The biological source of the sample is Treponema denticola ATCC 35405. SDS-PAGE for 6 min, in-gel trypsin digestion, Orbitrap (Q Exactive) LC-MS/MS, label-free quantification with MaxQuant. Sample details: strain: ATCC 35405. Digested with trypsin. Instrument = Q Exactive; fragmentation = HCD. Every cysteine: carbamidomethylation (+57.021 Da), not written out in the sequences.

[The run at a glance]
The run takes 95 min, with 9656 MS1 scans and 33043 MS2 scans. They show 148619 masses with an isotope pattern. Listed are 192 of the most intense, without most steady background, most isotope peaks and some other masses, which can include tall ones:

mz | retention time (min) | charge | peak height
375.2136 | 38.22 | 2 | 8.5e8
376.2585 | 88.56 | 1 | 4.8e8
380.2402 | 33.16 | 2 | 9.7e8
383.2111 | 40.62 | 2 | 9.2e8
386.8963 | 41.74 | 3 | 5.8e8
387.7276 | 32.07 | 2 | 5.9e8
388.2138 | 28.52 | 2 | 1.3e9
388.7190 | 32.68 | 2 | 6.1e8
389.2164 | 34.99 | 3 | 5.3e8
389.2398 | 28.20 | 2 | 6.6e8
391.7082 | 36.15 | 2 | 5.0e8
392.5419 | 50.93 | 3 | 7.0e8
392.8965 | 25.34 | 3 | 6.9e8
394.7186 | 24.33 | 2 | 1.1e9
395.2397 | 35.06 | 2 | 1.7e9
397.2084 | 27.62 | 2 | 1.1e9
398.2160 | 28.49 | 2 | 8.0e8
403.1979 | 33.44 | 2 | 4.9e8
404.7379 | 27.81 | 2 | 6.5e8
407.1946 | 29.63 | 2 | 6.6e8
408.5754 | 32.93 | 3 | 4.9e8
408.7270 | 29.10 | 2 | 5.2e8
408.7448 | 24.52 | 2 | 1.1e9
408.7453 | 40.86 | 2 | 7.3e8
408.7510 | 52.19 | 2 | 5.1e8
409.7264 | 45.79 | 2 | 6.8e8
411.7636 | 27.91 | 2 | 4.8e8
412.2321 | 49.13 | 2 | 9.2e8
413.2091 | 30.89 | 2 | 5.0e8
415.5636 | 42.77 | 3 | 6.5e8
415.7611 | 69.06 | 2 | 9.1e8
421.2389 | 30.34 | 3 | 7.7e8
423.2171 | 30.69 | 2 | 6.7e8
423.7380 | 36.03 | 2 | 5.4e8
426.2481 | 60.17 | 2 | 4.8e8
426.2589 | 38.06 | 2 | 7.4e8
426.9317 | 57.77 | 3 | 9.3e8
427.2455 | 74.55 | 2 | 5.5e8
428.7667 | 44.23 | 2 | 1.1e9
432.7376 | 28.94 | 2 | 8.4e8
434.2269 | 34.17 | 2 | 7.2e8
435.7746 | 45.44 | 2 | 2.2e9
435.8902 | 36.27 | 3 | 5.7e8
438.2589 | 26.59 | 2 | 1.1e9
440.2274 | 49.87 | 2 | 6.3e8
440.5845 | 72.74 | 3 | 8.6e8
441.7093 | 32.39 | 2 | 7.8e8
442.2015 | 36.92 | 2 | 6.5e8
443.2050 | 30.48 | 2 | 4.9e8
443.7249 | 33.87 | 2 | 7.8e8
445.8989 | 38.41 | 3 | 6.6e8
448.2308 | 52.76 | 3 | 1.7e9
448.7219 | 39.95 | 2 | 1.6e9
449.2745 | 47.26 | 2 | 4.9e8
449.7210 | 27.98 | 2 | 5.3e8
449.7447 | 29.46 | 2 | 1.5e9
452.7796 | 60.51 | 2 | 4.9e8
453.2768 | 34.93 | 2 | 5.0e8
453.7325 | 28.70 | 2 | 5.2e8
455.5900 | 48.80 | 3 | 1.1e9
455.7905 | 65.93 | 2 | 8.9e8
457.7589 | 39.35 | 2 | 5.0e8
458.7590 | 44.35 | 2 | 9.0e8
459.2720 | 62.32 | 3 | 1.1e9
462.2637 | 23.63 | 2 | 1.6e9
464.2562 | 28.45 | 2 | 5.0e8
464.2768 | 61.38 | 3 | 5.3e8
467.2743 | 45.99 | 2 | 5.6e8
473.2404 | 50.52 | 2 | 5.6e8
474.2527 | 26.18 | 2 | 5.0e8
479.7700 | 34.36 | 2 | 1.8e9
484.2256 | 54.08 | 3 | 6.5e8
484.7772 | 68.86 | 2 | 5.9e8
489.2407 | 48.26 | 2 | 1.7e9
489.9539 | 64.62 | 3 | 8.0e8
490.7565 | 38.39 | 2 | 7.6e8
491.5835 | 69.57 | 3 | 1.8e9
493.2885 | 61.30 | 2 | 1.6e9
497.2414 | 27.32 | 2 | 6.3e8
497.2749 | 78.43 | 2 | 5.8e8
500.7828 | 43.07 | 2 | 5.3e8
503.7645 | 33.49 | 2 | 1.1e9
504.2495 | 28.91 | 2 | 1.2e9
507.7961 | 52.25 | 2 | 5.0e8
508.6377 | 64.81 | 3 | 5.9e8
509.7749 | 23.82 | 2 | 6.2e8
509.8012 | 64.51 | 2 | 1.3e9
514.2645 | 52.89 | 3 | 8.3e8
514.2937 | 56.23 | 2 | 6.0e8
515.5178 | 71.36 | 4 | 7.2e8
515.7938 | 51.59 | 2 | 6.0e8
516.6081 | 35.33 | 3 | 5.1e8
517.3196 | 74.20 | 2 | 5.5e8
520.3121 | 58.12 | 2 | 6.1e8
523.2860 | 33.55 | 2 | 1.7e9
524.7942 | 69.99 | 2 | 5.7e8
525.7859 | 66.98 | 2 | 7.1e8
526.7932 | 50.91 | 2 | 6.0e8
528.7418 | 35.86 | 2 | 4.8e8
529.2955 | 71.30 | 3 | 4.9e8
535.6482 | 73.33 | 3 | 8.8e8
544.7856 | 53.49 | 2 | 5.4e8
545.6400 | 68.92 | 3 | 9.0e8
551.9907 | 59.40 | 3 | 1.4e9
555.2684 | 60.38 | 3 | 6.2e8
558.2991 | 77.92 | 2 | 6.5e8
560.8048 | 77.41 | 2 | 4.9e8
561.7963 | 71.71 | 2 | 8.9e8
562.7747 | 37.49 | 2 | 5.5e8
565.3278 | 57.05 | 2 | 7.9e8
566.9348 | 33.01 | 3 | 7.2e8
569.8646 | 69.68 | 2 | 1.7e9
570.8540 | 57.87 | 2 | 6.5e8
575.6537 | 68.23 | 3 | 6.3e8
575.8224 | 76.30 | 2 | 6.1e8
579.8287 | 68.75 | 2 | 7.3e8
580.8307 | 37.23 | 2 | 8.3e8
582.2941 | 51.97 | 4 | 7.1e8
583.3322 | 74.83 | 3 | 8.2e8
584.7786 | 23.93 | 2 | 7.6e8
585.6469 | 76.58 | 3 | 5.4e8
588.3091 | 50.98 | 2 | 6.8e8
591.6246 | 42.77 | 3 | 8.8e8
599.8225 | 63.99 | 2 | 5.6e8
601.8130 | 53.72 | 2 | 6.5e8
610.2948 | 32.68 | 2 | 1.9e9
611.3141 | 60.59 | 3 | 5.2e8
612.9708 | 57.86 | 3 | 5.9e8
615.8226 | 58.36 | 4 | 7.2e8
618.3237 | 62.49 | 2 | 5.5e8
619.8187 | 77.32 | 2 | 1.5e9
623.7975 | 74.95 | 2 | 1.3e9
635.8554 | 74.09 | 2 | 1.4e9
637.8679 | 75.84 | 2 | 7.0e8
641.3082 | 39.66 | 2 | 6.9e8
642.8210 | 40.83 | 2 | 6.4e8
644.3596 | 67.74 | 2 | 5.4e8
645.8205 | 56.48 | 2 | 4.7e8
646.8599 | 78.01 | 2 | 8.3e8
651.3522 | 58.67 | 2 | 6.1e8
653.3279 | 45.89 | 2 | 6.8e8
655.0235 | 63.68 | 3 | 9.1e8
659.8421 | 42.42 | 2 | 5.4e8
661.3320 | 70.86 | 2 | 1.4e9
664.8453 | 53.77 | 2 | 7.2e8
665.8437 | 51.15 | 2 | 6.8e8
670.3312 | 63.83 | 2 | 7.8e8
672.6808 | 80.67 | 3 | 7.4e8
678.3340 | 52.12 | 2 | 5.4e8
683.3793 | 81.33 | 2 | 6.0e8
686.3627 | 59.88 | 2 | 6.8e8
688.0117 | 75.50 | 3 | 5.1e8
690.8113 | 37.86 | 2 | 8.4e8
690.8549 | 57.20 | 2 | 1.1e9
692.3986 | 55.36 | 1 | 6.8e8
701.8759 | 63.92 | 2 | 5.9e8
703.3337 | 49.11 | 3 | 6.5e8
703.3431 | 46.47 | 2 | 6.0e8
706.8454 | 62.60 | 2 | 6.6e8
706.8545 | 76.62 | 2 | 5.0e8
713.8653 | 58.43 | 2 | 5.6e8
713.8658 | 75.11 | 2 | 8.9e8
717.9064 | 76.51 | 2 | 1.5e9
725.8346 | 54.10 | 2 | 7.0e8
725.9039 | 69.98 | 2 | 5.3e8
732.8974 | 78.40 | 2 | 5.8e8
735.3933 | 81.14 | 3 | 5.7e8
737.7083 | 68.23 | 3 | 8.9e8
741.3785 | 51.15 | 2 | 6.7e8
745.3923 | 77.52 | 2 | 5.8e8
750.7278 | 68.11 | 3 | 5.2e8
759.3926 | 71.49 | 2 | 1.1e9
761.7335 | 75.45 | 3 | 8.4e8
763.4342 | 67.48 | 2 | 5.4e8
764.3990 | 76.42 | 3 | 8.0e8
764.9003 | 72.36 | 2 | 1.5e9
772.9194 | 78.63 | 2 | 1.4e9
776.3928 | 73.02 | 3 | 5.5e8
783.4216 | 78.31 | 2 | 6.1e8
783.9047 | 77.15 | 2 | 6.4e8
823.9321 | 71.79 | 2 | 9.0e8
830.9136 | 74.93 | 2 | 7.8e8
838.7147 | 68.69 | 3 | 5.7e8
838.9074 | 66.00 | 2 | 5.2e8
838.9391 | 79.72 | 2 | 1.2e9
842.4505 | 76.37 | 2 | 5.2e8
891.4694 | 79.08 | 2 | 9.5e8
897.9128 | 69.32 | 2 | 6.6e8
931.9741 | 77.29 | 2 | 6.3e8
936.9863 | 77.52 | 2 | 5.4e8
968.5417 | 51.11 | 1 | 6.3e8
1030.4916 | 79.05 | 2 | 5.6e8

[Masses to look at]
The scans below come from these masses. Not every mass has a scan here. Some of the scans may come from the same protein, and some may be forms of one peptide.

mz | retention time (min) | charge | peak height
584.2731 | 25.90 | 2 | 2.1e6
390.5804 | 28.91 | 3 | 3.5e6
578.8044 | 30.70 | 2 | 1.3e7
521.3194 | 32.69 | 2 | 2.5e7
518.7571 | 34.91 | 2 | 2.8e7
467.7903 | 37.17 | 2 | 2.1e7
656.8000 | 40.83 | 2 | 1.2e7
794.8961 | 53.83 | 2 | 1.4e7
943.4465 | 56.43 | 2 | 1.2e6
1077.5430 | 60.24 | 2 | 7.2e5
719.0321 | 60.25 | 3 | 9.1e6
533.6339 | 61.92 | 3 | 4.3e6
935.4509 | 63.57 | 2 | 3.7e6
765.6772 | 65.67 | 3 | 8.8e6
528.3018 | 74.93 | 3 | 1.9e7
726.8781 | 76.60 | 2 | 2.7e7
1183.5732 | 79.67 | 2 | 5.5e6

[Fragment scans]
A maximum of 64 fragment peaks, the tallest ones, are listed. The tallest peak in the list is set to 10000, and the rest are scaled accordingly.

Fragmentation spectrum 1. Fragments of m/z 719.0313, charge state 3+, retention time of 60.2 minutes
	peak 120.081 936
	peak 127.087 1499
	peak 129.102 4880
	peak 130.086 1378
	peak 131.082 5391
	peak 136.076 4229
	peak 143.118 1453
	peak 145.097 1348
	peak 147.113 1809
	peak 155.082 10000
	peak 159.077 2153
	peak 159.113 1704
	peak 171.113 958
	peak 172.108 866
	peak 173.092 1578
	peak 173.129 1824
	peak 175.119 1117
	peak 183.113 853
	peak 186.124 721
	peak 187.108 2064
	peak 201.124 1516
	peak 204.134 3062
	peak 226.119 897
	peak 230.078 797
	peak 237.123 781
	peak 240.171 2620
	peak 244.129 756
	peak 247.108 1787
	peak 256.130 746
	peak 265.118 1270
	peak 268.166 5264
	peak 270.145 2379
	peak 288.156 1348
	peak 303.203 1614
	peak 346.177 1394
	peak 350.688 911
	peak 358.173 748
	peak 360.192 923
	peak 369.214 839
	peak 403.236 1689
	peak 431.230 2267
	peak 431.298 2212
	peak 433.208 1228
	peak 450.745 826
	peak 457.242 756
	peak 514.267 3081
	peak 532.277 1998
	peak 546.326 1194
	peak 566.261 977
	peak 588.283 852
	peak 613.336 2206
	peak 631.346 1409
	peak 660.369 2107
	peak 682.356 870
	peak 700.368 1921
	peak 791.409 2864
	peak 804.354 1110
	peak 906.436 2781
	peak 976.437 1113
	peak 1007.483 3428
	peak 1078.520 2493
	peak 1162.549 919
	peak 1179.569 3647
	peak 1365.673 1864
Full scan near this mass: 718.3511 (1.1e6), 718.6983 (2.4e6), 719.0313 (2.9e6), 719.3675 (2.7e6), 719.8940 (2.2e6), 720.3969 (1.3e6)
Explained peaks: 147.113 y1; 204.134 y2; 303.203 y3; 431.298 y4; 546.326 y5; 660.369 y6; 791.409 y7; 906.436 y8; 1007.483 y9; 1078.520 y10; 1179.569 y11; 1365.673 y13; 159.077 b2; 256.130 b3; 129.102 y1-H2O; 130.086 y1-NH3; 186.124 y2-H2O; 187.108 y2-NH3; 1162.549 y11-NH3; 131.082 a2; 226.119 APG internal; 268.166 PGI internal; 270.145 TVS-H2O internal; 288.156 TVS internal; 358.173 NDK internal; 431.230 PGIY internal; 457.242 NDKV internal; 532.277 PGIYT internal; 631.346 PGIYTV internal; 136.076 immonium Y
Match: SAPGIYTVSVTATDMNDKVGK selected as M+1
Confidence: confident
Not ruled out: nothing close
From: BNR domain protein (TDE_2709, Q73J67)

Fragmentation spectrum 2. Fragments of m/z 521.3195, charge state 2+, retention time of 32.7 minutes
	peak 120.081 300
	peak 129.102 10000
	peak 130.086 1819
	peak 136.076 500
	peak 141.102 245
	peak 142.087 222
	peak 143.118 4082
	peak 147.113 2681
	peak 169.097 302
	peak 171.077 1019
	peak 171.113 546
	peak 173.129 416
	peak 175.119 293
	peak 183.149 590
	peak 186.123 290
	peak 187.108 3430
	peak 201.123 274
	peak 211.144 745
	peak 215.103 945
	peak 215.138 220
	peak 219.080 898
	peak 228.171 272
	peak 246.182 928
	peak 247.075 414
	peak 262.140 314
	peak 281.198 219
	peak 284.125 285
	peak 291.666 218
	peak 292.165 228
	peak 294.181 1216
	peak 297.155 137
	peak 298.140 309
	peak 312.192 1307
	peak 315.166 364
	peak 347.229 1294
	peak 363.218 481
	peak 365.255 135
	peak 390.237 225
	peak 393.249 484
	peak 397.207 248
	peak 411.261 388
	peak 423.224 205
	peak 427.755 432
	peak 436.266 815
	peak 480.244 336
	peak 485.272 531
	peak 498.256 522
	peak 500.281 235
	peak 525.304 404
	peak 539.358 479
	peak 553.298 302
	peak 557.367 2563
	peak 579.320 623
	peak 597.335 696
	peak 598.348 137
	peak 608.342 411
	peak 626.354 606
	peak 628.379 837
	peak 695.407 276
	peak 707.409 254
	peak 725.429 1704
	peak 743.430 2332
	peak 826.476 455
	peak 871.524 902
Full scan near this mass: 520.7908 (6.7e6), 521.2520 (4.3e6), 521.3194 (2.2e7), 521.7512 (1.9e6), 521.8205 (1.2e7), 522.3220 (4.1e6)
Explained peaks: 147.113 y1; 246.182 y2; 347.229 y3; 557.367 y5; 743.430 y7; 871.524 y8; 436.266 y8^2+; 171.113 b2; 485.272 b5; 291.666 b6^2+; 695.407 b7; 129.102 y1-H2O; 130.086 y1-NH3; 228.171 y2-H2O; 539.358 y5-H2O; 427.755 y8-NH3^2+; 281.198 b3-H2O; 143.118 a2; 173.129 TV-CO internal; 183.149 PL-CO internal; 186.123 KG internal; 201.123 TV internal; 211.144 PL internal; 215.138 LT internal; 284.125 GEP internal; 294.181 PLT-H2O internal; 297.155 KGE-H2O internal; 312.192 PLT internal; 315.166 KGE internal; 397.207 GEPL internal; 411.261 PLTV internal
Match: GIKGEPLTVK
Confidence: confident
Not ruled out: nothing close
From: BNR domain protein (TDE_2709, Q73J67)

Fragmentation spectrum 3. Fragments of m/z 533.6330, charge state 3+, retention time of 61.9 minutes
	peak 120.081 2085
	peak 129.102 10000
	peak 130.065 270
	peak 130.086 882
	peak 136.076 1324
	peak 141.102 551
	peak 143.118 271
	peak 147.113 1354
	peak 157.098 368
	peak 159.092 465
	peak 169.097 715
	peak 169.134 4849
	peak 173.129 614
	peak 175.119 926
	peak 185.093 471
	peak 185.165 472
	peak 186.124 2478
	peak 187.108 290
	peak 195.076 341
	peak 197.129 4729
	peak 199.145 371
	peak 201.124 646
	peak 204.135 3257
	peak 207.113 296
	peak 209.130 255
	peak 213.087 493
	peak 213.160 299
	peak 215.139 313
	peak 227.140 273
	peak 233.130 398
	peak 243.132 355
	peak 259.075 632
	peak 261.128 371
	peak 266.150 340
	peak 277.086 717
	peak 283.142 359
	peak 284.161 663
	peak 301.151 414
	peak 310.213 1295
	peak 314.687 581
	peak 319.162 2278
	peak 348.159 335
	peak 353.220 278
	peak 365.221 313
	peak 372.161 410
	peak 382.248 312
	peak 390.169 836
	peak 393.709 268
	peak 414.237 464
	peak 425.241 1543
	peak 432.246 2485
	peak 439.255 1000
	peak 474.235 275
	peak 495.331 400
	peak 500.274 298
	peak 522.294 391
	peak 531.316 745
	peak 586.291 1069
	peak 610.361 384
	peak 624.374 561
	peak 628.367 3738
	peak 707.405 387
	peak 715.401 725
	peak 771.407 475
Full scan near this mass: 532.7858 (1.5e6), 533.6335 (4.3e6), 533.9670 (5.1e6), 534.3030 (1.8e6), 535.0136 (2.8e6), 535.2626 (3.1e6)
Explained peaks: 147.113 y1; 204.135 y2; 319.162 y3; 432.246 y4; 531.316 y5; 628.367 y6; 314.687 y6^2+; 715.401 y7; 186.124 b2; 382.248 b4; 495.331 b5; 624.374 b6; 771.407 b7; 129.102 y1-H2O; 130.086 y1-NH3; 187.108 y2-NH3; 301.151 y3-H2O; 414.237 y4-H2O; 610.361 y6-H2O; 169.097 b2-NH3; 266.150 b3-NH3; 365.221 b4-NH3; 707.405 b7-CH4SO; 284.161 SPV internal; 310.213 PVI internal; 348.159 M[Oxidation]LS internal; 372.161 IEM[Oxidation]-H2O internal; 390.169 IEM[Oxidation] internal; 425.241 PVLD internal; 439.255 PVIE internal; 586.291 PVIEM[Oxidation] internal
Match: GKPVIEM[Oxidation]LSPVLDGK
Confidence: confident
Not ruled out: nothing close
From: BNR domain protein (TDE_2709, Q73J67)

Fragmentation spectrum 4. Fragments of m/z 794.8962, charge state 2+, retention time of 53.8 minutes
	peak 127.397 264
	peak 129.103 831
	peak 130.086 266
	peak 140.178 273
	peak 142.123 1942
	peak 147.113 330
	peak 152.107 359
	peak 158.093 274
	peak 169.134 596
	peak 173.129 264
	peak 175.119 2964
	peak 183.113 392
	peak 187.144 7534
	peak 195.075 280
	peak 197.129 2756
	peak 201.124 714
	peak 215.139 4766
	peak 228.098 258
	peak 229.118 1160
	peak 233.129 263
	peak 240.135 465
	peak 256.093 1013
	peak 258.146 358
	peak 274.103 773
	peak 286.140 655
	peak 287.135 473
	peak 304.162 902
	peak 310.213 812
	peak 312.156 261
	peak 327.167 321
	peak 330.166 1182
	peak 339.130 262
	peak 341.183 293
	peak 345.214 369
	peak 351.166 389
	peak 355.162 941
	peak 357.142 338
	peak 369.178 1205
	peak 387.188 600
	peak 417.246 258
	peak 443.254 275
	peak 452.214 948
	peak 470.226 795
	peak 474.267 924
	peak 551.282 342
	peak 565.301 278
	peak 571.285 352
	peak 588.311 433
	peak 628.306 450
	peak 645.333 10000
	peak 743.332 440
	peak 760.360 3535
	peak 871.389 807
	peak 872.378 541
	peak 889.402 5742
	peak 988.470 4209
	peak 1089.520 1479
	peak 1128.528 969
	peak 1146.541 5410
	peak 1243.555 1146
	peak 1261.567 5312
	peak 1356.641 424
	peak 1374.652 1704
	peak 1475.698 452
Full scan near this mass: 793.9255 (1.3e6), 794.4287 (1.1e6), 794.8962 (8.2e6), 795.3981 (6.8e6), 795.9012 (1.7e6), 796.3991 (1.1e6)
Explained peaks: 175.119 y1; 304.162 y2; 417.246 y3; 474.267 y4; 588.311 y5; 645.333 y6; 760.360 y7; 889.402 y8; 988.470 y9; 1089.520 y10; 1146.541 y11; 1261.567 y12; 1374.652 y13; 1475.698 y14; 215.139 b2; 443.254 b4; 158.093 y1-NH3; 287.135 y2-NH3; 571.285 y5-NH3; 628.306 y6-NH3; 743.332 y7-NH3; 871.389 y8-H2O; 872.378 y8-NH3; 1128.528 y11-H2O; 1243.555 y12-H2O; 1356.641 y13-H2O; 197.129 b2-H2O; 310.213 b3-H2O; 187.144 a2; 173.129 TV-CO internal; 183.113 TV-H2O internal; 201.124 TV internal; 229.118 ID internal; 240.135 GTV-H2O internal; 256.093 DGT-H2O internal; 258.146 GTV internal; 274.103 DGT internal; 286.140 IDG internal; 312.156 TID-H2O internal; 330.166 TID internal; 387.188 TIDG internal
Match: ITIDGTVEDGNGIER
Confidence: confident
Not ruled out: nothing close
From: BNR domain protein (TDE_2709, Q73J67)

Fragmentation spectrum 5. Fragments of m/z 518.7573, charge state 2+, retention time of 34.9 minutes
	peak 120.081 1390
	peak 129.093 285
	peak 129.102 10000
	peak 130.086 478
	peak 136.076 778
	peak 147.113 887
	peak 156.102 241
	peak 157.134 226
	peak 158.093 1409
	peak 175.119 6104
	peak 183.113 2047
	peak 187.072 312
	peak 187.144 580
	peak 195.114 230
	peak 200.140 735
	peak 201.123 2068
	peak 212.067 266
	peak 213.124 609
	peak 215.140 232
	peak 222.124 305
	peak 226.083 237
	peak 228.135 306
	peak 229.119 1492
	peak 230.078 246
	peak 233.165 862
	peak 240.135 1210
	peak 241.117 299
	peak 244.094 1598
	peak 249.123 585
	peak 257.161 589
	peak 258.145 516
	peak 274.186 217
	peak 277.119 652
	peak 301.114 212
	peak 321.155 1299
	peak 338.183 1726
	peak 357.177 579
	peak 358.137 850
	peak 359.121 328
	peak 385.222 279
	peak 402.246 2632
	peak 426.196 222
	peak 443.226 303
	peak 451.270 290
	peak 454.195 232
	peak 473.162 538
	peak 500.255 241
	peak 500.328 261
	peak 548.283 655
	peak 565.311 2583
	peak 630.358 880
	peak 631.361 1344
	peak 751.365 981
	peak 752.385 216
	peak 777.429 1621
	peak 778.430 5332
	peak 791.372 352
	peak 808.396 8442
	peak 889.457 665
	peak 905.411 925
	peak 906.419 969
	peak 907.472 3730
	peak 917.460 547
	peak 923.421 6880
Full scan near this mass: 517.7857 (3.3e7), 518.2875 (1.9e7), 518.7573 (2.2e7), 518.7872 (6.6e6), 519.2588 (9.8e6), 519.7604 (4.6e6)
Explained peaks: 175.119 y1; 338.183 y2; 451.270 y3; 565.311 y4; 808.396 y7; 923.421 y8; 229.119 b2; 158.093 y1-NH3; 321.155 y2-NH3; 548.283 y4-NH3; 791.372 y7-NH3; 905.411 y8-H2O; 454.195 b5-H2O; 201.123 a2; 258.145 a3; 187.072 GE internal; 200.140 NI-CO internal; 226.083 EN-H2O internal; 228.135 NI internal; 230.078 DGG internal; 244.094 EN internal; 301.114 GEN internal; 357.177 ENI internal; 358.137 GGEN internal; 359.121 DGGE internal; 136.076 immonium Y; 906.419 y8-H2O M+1
Match: IDGGENIYR
Confidence: confident
Not ruled out: nothing close
From: BNR domain protein (TDE_2709, Q73J67)

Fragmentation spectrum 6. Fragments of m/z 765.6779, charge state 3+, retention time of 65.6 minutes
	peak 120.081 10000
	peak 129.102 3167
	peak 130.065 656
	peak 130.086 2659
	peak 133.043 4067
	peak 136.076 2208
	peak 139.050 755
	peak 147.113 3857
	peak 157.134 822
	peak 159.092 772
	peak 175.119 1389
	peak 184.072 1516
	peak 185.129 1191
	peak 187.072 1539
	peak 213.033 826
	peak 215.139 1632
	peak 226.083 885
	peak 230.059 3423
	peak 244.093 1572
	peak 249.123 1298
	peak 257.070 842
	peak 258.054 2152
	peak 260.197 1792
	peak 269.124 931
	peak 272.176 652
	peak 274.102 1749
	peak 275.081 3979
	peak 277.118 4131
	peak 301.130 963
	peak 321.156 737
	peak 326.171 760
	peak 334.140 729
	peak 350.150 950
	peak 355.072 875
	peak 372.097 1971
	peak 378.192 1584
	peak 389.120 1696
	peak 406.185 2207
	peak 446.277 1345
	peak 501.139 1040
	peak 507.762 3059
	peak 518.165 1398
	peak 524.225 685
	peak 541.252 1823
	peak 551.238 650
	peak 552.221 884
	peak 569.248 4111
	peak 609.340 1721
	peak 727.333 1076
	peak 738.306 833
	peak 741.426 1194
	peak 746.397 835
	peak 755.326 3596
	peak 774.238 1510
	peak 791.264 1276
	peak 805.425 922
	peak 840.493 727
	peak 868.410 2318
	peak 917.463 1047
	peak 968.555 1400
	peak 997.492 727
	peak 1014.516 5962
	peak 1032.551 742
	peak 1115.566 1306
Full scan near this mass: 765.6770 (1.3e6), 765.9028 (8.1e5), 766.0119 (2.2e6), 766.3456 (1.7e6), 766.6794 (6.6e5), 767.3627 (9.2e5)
Explained peaks: 147.113 y1; 260.197 y2; 446.277 y3; 609.340 y4; 746.397 y5; 917.463 y7; 1014.516 y8; 507.762 y8^2+; 1115.566 y9; 275.081 b2; 389.120 b3; 518.165 b4; 791.264 b7; 129.102 y1-H2O; 130.086 y1-NH3; 997.492 y8-NH3; 257.070 b2-H2O; 258.054 b2-NH3; 372.097 b3-NH3; 501.139 b4-NH3; 774.238 b7-NH3; 133.043 a1; 187.072 GE internal; 215.139 LT internal; 226.083 NE-H2O internal; 244.093 NE internal; 249.123 EF-CO internal; 269.124 PGN internal; 274.102 ESG internal; 277.118 EF internal; 301.130 HY internal; 334.140 GEF internal; 350.150 YW internal; 406.185 PGNH internal; 569.248 PGNHY internal; 755.326 PGNHYW internal; 120.081 immonium F; 136.076 immonium Y; 159.092 immonium W
Match: CNNESGEFELTPGNHYWIK
Confidence: confident
Not ruled out: nothing close
From: BNR domain protein (TDE_2709, Q73J67)

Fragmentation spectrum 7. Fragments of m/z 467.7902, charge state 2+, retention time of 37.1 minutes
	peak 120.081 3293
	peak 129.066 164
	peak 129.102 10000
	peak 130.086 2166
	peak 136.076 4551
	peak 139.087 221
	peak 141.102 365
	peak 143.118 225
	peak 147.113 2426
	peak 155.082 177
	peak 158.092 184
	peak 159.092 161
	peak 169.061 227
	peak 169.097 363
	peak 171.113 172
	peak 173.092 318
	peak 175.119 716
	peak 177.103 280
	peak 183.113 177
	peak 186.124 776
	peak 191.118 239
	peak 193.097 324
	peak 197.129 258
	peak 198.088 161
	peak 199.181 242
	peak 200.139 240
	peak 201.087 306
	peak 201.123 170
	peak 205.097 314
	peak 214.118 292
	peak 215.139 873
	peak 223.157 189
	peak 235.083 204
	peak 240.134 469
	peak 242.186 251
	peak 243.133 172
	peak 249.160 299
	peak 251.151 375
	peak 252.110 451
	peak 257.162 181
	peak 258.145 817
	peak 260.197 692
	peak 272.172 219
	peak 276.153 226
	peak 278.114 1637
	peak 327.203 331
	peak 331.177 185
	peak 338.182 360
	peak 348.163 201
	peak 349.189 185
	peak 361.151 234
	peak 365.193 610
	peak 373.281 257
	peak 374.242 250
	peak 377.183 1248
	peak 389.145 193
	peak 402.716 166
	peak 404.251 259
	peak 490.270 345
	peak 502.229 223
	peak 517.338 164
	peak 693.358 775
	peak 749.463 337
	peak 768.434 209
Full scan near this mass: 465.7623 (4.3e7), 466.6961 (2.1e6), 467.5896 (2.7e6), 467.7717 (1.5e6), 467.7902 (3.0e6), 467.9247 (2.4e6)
Explained peaks: 147.113 y1; 260.197 y2; 373.281 y3; 749.463 y6; 186.124 b2; 349.189 b3; 129.102 y1-H2O; 130.086 y1-NH3; 242.186 y2-H2O; 169.097 b2-NH3; 331.177 b3-H2O; 327.203 NVL internal; 377.183 YNV internal; 490.270 YNVL internal; 136.076 immonium Y
Match: GKYNVLIK
Confidence: confident
Not ruled out: nothing close
From: BNR domain protein (TDE_2709, Q73J67)

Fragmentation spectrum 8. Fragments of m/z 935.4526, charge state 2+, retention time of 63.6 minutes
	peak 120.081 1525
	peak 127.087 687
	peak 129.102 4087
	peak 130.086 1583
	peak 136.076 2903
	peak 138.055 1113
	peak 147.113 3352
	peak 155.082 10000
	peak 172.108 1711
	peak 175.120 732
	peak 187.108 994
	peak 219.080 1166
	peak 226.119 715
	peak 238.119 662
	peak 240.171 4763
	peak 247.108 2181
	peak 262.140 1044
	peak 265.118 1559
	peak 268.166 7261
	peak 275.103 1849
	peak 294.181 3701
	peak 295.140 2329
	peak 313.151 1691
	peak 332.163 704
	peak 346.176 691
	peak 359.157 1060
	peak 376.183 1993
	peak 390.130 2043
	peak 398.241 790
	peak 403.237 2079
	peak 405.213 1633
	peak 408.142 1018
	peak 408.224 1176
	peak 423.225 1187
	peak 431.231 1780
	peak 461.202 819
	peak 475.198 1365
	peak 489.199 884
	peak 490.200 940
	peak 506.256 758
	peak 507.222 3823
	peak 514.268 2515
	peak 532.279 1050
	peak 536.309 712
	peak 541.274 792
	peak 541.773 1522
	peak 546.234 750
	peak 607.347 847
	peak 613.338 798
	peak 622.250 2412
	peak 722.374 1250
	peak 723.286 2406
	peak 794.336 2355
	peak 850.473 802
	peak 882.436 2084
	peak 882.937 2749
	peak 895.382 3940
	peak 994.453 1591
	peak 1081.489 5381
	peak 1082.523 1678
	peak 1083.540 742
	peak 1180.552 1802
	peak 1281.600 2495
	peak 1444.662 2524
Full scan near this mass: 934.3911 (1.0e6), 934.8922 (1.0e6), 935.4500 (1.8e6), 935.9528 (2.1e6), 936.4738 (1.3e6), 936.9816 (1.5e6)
Explained peaks: 147.113 y1; 262.140 y2; 376.183 y3; 507.222 y4; 622.250 y5; 794.336 y7; 895.382 y8; 994.453 y9; 1081.489 y10; 1180.552 y11; 1281.600 y12; 1444.662 y13; 313.151 b4; 129.102 y1-H2O; 130.086 y1-NH3; 359.157 y3-NH3; 490.200 y4-NH3; 882.937 y17-H2O^2+; 238.119 b3-H2O; 295.140 b4-H2O; 408.224 b5-H2O; 226.119 APG internal; 268.166 PGI internal; 431.231 PGIY internal; 532.279 PGIYT internal; 136.076 immonium Y
Match: SAPGIYTVSVTATDMNDK
Confidence: confident
Not ruled out: nothing close
From: BNR domain protein (TDE_2709, Q73J67)

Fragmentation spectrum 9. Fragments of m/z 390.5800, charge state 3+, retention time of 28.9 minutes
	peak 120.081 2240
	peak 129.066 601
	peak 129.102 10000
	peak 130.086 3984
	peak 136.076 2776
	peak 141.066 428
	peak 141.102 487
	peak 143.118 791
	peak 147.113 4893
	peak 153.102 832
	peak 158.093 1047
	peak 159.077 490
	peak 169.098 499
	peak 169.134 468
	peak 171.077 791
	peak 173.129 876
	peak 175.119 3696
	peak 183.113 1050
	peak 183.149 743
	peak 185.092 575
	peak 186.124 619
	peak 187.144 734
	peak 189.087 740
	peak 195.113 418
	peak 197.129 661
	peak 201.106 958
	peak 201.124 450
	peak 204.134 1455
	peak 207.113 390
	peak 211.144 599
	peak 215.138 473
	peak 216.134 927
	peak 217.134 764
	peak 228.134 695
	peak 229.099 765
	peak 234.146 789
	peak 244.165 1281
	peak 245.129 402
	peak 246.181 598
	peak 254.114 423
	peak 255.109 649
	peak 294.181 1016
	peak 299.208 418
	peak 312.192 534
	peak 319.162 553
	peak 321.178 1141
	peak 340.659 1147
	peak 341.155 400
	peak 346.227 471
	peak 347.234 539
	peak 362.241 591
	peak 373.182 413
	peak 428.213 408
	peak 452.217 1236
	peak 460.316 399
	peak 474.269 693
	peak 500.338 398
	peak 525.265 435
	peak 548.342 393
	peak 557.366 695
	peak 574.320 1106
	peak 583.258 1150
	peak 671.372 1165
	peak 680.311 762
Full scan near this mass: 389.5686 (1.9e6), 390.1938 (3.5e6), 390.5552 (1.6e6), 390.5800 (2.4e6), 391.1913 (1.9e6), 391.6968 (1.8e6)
Against scan 2, this peptide measures about 128.09 Da heavier. Recurring here: scan 2's y1, y2, y3 and y5. Shifted by that mass: scan 2's b2 to 299.208 (b3 here).
Explained peaks: 147.113 y1; 246.181 y2; 347.234 y3; 460.316 y4; 557.366 y5; 186.124 b2; 299.208 b3; 129.102 y1-H2O; 130.086 y1-NH3; 169.098 b2-NH3; 141.102 b3-H2O^2+
Match: KGIKGEPLTVK
Confidence: confident
Not ruled out: nothing close
From: BNR domain protein (TDE_2709, Q73J67)

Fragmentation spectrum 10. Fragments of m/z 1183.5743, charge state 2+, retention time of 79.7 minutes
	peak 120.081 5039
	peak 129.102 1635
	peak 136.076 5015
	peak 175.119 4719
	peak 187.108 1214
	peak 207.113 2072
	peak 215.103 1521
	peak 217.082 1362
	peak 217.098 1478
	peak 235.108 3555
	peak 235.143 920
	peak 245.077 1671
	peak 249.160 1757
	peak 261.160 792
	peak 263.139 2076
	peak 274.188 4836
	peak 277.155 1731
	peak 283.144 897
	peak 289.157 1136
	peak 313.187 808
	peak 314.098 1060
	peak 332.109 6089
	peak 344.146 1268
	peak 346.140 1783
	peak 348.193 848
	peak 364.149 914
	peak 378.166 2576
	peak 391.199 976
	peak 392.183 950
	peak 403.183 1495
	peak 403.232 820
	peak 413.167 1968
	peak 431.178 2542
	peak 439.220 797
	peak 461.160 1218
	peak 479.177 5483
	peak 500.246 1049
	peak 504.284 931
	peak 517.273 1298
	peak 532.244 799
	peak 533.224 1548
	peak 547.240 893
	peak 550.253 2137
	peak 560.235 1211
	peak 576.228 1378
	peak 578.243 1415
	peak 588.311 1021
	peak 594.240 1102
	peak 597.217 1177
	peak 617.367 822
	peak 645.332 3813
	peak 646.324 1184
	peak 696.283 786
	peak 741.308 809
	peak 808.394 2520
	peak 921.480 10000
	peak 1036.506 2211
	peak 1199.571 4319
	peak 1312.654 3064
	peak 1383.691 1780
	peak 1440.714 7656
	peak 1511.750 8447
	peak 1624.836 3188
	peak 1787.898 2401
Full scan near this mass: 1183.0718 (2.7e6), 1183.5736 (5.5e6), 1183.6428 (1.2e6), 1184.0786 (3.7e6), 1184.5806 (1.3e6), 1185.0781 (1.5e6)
Explained peaks: 175.119 y1; 274.188 y2; 403.232 y3; 517.273 y4; 588.311 y5; 645.332 y6; 808.394 y7; 921.480 y8; 1036.506 y9; 1199.571 y10; 1312.654 y11; 1383.691 y12; 1440.714 y13; 1511.750 y14; 1624.836 y15; 1787.898 y16; 235.108 b2; 364.149 b3; 479.177 b4; 578.243 b5; 741.308 b6; 500.246 y4-NH3; 217.098 b2-H2O; 346.140 b3-H2O; 560.235 b5-H2O; 207.113 a2; 550.253 a5; 187.108 DV-CO internal; 215.103 DV internal; 217.082 SE internal; 235.143 VY-CO internal; 245.077 ED internal; 249.160 YI-CO internal; 263.139 VY internal; 277.155 YI internal; 313.187 IAGA internal; 314.098 SED-H2O internal; 332.109 SED internal; 344.146 EDV internal; 348.193 YIA internal; 378.166 DVY internal; 392.183 IYD internal; 431.178 SEDV internal; 120.081 immonium F; 136.076 immonium Y
Match: FSEDVYIAGAIYDLYGANEVR selected as M+1
Confidence: confident
Not ruled out: nothing close
From: BNR domain protein (TDE_2709, Q73J67)

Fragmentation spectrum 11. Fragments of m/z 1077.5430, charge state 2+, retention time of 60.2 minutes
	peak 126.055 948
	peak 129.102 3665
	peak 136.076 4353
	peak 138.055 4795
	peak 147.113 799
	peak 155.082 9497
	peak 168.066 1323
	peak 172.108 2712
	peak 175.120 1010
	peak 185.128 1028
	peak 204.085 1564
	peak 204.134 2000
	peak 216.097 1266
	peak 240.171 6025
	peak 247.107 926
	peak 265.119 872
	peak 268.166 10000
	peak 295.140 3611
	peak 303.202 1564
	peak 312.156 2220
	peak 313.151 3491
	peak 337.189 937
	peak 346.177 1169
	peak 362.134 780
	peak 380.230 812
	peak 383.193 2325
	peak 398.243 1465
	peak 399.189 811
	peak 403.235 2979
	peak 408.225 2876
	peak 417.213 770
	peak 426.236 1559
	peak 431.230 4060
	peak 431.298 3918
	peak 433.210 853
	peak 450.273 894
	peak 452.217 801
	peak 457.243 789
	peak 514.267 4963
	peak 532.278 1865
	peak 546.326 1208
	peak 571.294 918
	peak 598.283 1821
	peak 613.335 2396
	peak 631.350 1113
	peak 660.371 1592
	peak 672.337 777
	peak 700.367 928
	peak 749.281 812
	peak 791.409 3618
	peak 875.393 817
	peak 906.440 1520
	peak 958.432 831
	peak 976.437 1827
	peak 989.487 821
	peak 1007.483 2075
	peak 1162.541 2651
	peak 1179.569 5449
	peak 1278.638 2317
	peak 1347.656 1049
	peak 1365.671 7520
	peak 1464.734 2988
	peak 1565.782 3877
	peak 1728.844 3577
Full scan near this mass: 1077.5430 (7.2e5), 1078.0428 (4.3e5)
Against scan 8, this peptide measures about 284.18 Da heavier. Recurring here: that scan's b4 and y1. Shifted by that mass: that scan's y2 to 546.326 (y5 here), y3 to 660.371 (y6 here), y4 to 791.409 (y7 here), y5 to 906.440 (y8 here), y8 to 1179.569 (y11 here).
Explained peaks: 147.113 y1; 204.134 y2; 303.202 y3; 431.298 y4; 546.326 y5; 660.371 y6; 791.409 y7; 906.440 y8; 1007.483 y9; 1179.569 y11; 1278.638 y12; 1365.671 y13; 1464.734 y14; 1565.782 y15; 1728.844 y16; 313.151 b4; 426.236 b5; 129.102 y1-H2O; 1162.541 y11-NH3; 1347.656 y13-H2O; 295.140 b4-H2O; 408.225 b5-H2O; 571.294 b6-H2O; 672.337 b7-H2O; 398.243 a5; 155.082 PG internal; 247.107 YT-H2O internal; 265.119 YT internal; 268.166 PGI internal; 431.230 PGIY internal; 457.243 NDKV internal; 532.278 PGIYT internal; 631.350 PGIYTV internal; 136.076 immonium Y
Match: SAPGIYTVSVTATDMNDKVGK
Confidence: confident
Not ruled out: nothing close
From: BNR domain protein (TDE_2709, Q73J67)

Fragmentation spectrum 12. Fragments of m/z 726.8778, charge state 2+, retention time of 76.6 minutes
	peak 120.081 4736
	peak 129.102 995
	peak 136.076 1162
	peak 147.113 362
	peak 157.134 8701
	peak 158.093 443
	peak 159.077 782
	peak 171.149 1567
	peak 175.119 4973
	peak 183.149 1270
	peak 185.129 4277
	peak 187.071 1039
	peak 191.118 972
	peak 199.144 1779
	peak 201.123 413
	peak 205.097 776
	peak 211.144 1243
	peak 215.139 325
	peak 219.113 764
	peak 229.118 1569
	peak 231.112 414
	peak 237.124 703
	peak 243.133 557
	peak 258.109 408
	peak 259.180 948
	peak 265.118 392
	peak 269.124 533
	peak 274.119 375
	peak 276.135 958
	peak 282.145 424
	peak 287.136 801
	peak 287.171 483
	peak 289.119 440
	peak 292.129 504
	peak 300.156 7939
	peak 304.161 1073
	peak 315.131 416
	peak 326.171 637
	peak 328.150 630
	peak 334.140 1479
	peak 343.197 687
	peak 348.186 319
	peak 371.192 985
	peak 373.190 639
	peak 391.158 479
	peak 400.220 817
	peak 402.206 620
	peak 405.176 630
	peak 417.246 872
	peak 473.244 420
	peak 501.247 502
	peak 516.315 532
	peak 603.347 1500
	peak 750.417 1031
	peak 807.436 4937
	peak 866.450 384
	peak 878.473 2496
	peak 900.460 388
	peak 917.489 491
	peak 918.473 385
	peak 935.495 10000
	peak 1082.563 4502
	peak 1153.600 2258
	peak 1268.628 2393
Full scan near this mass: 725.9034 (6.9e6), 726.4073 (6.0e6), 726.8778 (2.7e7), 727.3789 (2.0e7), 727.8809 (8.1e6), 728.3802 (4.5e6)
Explained peaks: 175.119 y1; 304.161 y2; 417.246 y3; 516.315 y4; 603.347 y5; 750.417 y6; 807.436 y7; 878.473 y8; 935.495 y9; 1082.563 y10; 1153.600 y11; 1268.628 y12; 185.129 b2; 300.156 b3; 371.192 b4; 158.093 y1-NH3; 287.136 y2-NH3; 400.220 y3-NH3; 917.489 y9-H2O; 918.473 y9-NH3; 282.145 b3-H2O; 157.134 a2; 343.197 a4; 159.077 DA-CO internal; 187.071 DA internal; 191.118 AF-CO internal; 201.123 ID-CO internal; 205.097 FG internal; 215.139 IE-CO internal; 219.113 AF internal; 229.118 ID internal; 243.133 IE internal; 274.119 GFS-H2O internal; 276.135 AFG internal; 292.129 GFS internal; 334.140 DAF internal; 120.081 immonium F
Match: AIDAFGAGFSVIER
Confidence: confident
Not ruled out: nothing close
From: BNR domain protein (TDE_2709, Q73J67)

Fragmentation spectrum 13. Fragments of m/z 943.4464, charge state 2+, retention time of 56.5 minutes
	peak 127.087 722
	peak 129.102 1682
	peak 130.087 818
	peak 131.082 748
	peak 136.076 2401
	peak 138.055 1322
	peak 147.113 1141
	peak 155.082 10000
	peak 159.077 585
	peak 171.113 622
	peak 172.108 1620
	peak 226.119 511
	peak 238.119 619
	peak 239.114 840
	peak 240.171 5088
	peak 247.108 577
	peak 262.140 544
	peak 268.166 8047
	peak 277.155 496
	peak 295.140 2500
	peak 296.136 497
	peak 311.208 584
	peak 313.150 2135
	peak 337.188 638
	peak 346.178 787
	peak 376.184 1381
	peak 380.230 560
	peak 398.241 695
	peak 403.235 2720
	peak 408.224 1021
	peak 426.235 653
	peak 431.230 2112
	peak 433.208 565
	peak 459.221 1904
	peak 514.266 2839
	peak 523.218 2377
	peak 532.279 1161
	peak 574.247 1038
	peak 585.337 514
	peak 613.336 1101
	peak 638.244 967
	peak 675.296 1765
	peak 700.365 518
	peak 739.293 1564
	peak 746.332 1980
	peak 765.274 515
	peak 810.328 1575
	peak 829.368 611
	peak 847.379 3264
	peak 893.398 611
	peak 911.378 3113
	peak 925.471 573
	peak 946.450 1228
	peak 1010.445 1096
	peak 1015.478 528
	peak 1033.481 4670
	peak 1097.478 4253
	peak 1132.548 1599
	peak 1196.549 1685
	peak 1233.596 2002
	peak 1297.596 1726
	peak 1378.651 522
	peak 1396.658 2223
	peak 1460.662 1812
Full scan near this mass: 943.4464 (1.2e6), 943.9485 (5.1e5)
Relative to scan 8, this peptide measures about 15.99 Da heavier. The peaks in common include scan 8's b4, y1, y2 and y3. Moved by the same mass: scan 8's y4 to 523.218, y5 to 638.244, y7 to 810.328, y8 to 911.378, y9 to 1010.445.
Explained peaks: 147.113 y1; 262.140 y2; 376.184 y3; 523.218 y4; 638.244 y5; 739.293 y6; 810.328 y7; 911.378 y8; 1010.445 y9; 1097.478 y10; 1196.549 y11; 1297.596 y12; 1460.662 y13; 159.077 b2; 313.150 b4; 426.235 b5; 129.102 y1-H2O; 130.087 y1-NH3; 459.221 y4-CH4SO; 574.247 y5-CH4SO; 675.296 y6-CH4SO; 746.332 y7-CH4SO; 847.379 y8-CH4SO; 946.450 y9-CH4SO; 1033.481 y10-CH4SO; 1132.548 y11-CH4SO; 1233.596 y12-CH4SO; 1396.658 y13-CH4SO; 238.119 b3-H2O; 295.140 b4-H2O; 408.224 b5-H2O; 131.082 a2; 398.241 a5; 226.119 APG internal; 268.166 PGI internal; 431.230 PGIY internal; 532.279 PGIYT internal; 136.076 immonium Y
Match: SAPGIYTVSVTATDM[Oxidation]NDK
Confidence: confident
Not ruled out: nothing close
From: BNR domain protein (TDE_2709, Q73J67)

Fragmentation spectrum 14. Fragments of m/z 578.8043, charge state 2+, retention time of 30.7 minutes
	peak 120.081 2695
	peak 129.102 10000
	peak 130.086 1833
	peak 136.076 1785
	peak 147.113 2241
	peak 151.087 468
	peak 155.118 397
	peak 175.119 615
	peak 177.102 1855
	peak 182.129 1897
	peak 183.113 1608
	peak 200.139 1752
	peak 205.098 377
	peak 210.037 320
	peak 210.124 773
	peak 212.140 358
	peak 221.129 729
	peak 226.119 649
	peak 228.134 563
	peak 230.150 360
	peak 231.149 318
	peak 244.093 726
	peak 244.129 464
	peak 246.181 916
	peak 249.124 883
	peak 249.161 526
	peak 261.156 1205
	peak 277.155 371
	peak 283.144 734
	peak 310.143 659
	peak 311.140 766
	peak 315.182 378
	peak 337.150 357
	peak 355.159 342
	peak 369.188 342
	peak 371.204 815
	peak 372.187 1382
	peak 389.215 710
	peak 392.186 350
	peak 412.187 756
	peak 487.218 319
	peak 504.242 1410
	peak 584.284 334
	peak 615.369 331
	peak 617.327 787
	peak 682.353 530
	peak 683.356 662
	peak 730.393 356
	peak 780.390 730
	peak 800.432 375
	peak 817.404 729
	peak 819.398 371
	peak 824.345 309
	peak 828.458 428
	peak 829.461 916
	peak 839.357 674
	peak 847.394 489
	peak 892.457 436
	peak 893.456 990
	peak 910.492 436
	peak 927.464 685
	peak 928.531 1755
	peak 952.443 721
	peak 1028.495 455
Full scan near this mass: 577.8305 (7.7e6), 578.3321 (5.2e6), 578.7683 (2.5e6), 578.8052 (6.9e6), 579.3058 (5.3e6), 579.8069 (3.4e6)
Explained peaks: 147.113 y1; 261.156 y2; 389.215 y3; 504.242 y4; 617.327 y5; 780.390 y6; 927.464 y7; 230.150 b2; 129.102 y1-H2O; 130.086 y1-NH3; 244.129 y2-NH3; 371.204 y3-H2O; 372.187 y3-NH3; 487.218 y4-NH3; 212.140 b2-H2O; 412.187 TFY internal; 120.081 immonium F; 136.076 immonium Y
Match: KTFYIDQNK
Confidence: confident
Not ruled out: nothing close
From: BNR domain protein (TDE_2709, Q73J67)

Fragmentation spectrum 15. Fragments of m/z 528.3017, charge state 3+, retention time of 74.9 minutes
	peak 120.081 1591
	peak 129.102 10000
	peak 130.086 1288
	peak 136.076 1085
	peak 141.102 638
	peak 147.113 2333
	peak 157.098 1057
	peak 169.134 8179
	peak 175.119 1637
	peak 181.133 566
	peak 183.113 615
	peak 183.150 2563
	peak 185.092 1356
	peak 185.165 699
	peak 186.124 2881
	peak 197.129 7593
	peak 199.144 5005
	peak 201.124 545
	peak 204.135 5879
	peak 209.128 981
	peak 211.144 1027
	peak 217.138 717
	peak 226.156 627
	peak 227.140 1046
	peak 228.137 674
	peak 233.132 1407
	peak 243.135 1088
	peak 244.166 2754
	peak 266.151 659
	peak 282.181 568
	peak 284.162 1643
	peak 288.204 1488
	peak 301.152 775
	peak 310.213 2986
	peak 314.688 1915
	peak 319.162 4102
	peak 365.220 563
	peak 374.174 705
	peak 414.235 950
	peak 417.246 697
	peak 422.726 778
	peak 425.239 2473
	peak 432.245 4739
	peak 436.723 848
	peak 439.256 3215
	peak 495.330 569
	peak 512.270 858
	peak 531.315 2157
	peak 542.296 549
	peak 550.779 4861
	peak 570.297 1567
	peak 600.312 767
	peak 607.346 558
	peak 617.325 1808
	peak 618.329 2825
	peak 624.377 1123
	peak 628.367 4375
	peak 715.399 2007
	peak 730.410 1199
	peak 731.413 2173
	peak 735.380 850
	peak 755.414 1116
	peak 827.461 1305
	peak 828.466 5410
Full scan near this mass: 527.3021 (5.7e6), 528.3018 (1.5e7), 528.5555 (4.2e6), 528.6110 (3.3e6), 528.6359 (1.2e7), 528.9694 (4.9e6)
Compared with scan 3, this peptide measures about 15.99 Da lighter. The peaks in common include scan 3's y1, y2, y3, y4, y5, y6, y6^2+ and y7. Moved by the same mass: that scan's b7 to 755.414.
Explained peaks: 147.113 y1; 204.135 y2; 319.162 y3; 432.245 y4; 531.315 y5; 628.367 y6; 314.688 y6^2+; 715.399 y7; 186.124 b2; 495.330 b5; 624.377 b6; 755.414 b7; 129.102 y1-H2O; 130.086 y1-NH3; 301.152 y3-H2O; 414.235 y4-H2O; 266.151 b3-NH3; 365.220 b4-NH3; 183.113 b4-NH3^2+; 607.346 b6-NH3; 284.162 SPV internal; 310.213 PVI internal; 374.174 IEM internal; 425.239 PVLD internal; 439.256 PVIE internal; 570.297 PVIEM internal
Match: GKPVIEMLSPVLDGK
Confidence: confident
Not ruled out: nothing close
From: BNR domain protein (TDE_2709, Q73J67)

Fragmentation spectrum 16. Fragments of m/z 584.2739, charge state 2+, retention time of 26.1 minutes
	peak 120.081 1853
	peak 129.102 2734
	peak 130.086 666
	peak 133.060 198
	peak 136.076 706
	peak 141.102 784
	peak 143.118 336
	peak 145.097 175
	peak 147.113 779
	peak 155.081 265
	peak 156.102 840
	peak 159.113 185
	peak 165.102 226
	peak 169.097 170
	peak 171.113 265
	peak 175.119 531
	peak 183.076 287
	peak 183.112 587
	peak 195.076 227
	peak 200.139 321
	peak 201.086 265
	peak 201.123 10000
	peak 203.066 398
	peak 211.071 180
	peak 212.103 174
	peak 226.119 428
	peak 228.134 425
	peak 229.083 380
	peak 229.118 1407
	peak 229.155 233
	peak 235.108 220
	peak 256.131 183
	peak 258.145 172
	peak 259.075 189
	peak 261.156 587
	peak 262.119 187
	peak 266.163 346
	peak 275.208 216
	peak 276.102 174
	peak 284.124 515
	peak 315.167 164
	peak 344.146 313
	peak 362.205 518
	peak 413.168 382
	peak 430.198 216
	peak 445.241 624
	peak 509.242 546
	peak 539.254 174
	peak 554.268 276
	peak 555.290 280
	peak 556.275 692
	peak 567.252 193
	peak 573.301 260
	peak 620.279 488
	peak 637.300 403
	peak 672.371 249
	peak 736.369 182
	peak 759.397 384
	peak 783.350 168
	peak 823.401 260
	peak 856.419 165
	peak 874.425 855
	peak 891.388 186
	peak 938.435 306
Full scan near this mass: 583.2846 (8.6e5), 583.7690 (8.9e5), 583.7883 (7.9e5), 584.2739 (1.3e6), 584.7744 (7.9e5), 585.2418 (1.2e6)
Explained peaks: 147.113 y1; 261.156 y2; 362.205 y3; 509.242 y4; 637.300 y5; 736.369 y6; 823.401 y7; 938.435 y8; 229.118 b2; 344.146 b3; 129.102 y1-H2O; 130.086 y1-NH3; 445.241 y4-CH4SO; 573.301 y5-CH4SO; 620.279 y5-NH3; 672.371 y6-CH4SO; 759.397 y7-CH4SO; 874.425 y8-CH4SO; 413.168 b4-H2O; 201.123 a2; 200.139 VQ-CO internal; 203.066 DS internal; 228.134 VQ internal; 276.102 QM[Oxidation] internal; 315.167 SVQ internal; 430.198 DSVQ internal
Match: DIDSVQM[Oxidation]TNK selected as M+1
Confidence: confident
Not ruled out: nothing close
From: BNR domain protein (TDE_2709, Q73J67)

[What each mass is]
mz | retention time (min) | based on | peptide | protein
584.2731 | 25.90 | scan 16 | DIDSVQM[Oxidation]TNK selected as M+1 | BNR domain protein (Q73J67)
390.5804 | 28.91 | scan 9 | KGIKGEPLTVK | BNR domain protein (Q73J67)
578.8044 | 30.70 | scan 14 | KTFYIDQNK | BNR domain protein (Q73J67)
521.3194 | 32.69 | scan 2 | GIKGEPLTVK | BNR domain protein (Q73J67)
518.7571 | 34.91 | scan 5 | IDGGENIYR | BNR domain protein (Q73J67)
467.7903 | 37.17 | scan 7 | GKYNVLIK | BNR domain protein (Q73J67)
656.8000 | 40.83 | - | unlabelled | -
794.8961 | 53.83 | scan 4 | ITIDGTVEDGNGIER | BNR domain protein (Q73J67)
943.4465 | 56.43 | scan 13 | SAPGIYTVSVTATDM[Oxidation]NDK | BNR domain protein (Q73J67)
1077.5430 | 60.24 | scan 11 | SAPGIYTVSVTATDMNDKVGK | BNR domain protein (Q73J67)
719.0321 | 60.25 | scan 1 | SAPGIYTVSVTATDMNDKVGK selected as M+1 | BNR domain protein (Q73J67)
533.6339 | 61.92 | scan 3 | GKPVIEM[Oxidation]LSPVLDGK | BNR domain protein (Q73J67)
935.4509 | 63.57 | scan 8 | SAPGIYTVSVTATDMNDK | BNR domain protein (Q73J67)
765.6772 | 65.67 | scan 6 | CNNESGEFELTPGNHYWIK | BNR domain protein (Q73J67)
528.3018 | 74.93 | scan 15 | GKPVIEMLSPVLDGK | BNR domain protein (Q73J67)
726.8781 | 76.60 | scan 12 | AIDAFGAGFSVIER | BNR domain protein (Q73J67)
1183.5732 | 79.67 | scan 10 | FSEDVYIAGAIYDLYGANEVR selected as M+1 | BNR domain protein (Q73J67)

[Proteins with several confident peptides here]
- Scans 1, 2, 3, 4, 5, 6, 7, 8, 9, 10, 11, 12, 13, 14, 15 and 16: 13 peptides of BNR domain protein (TDE_2709, Q73J67). These scans cover residues 25-34, 49-56, 117-125, 191-205, 309-327, 357-401, 411-424, 441-451 and 525-545 of its 1554 residues.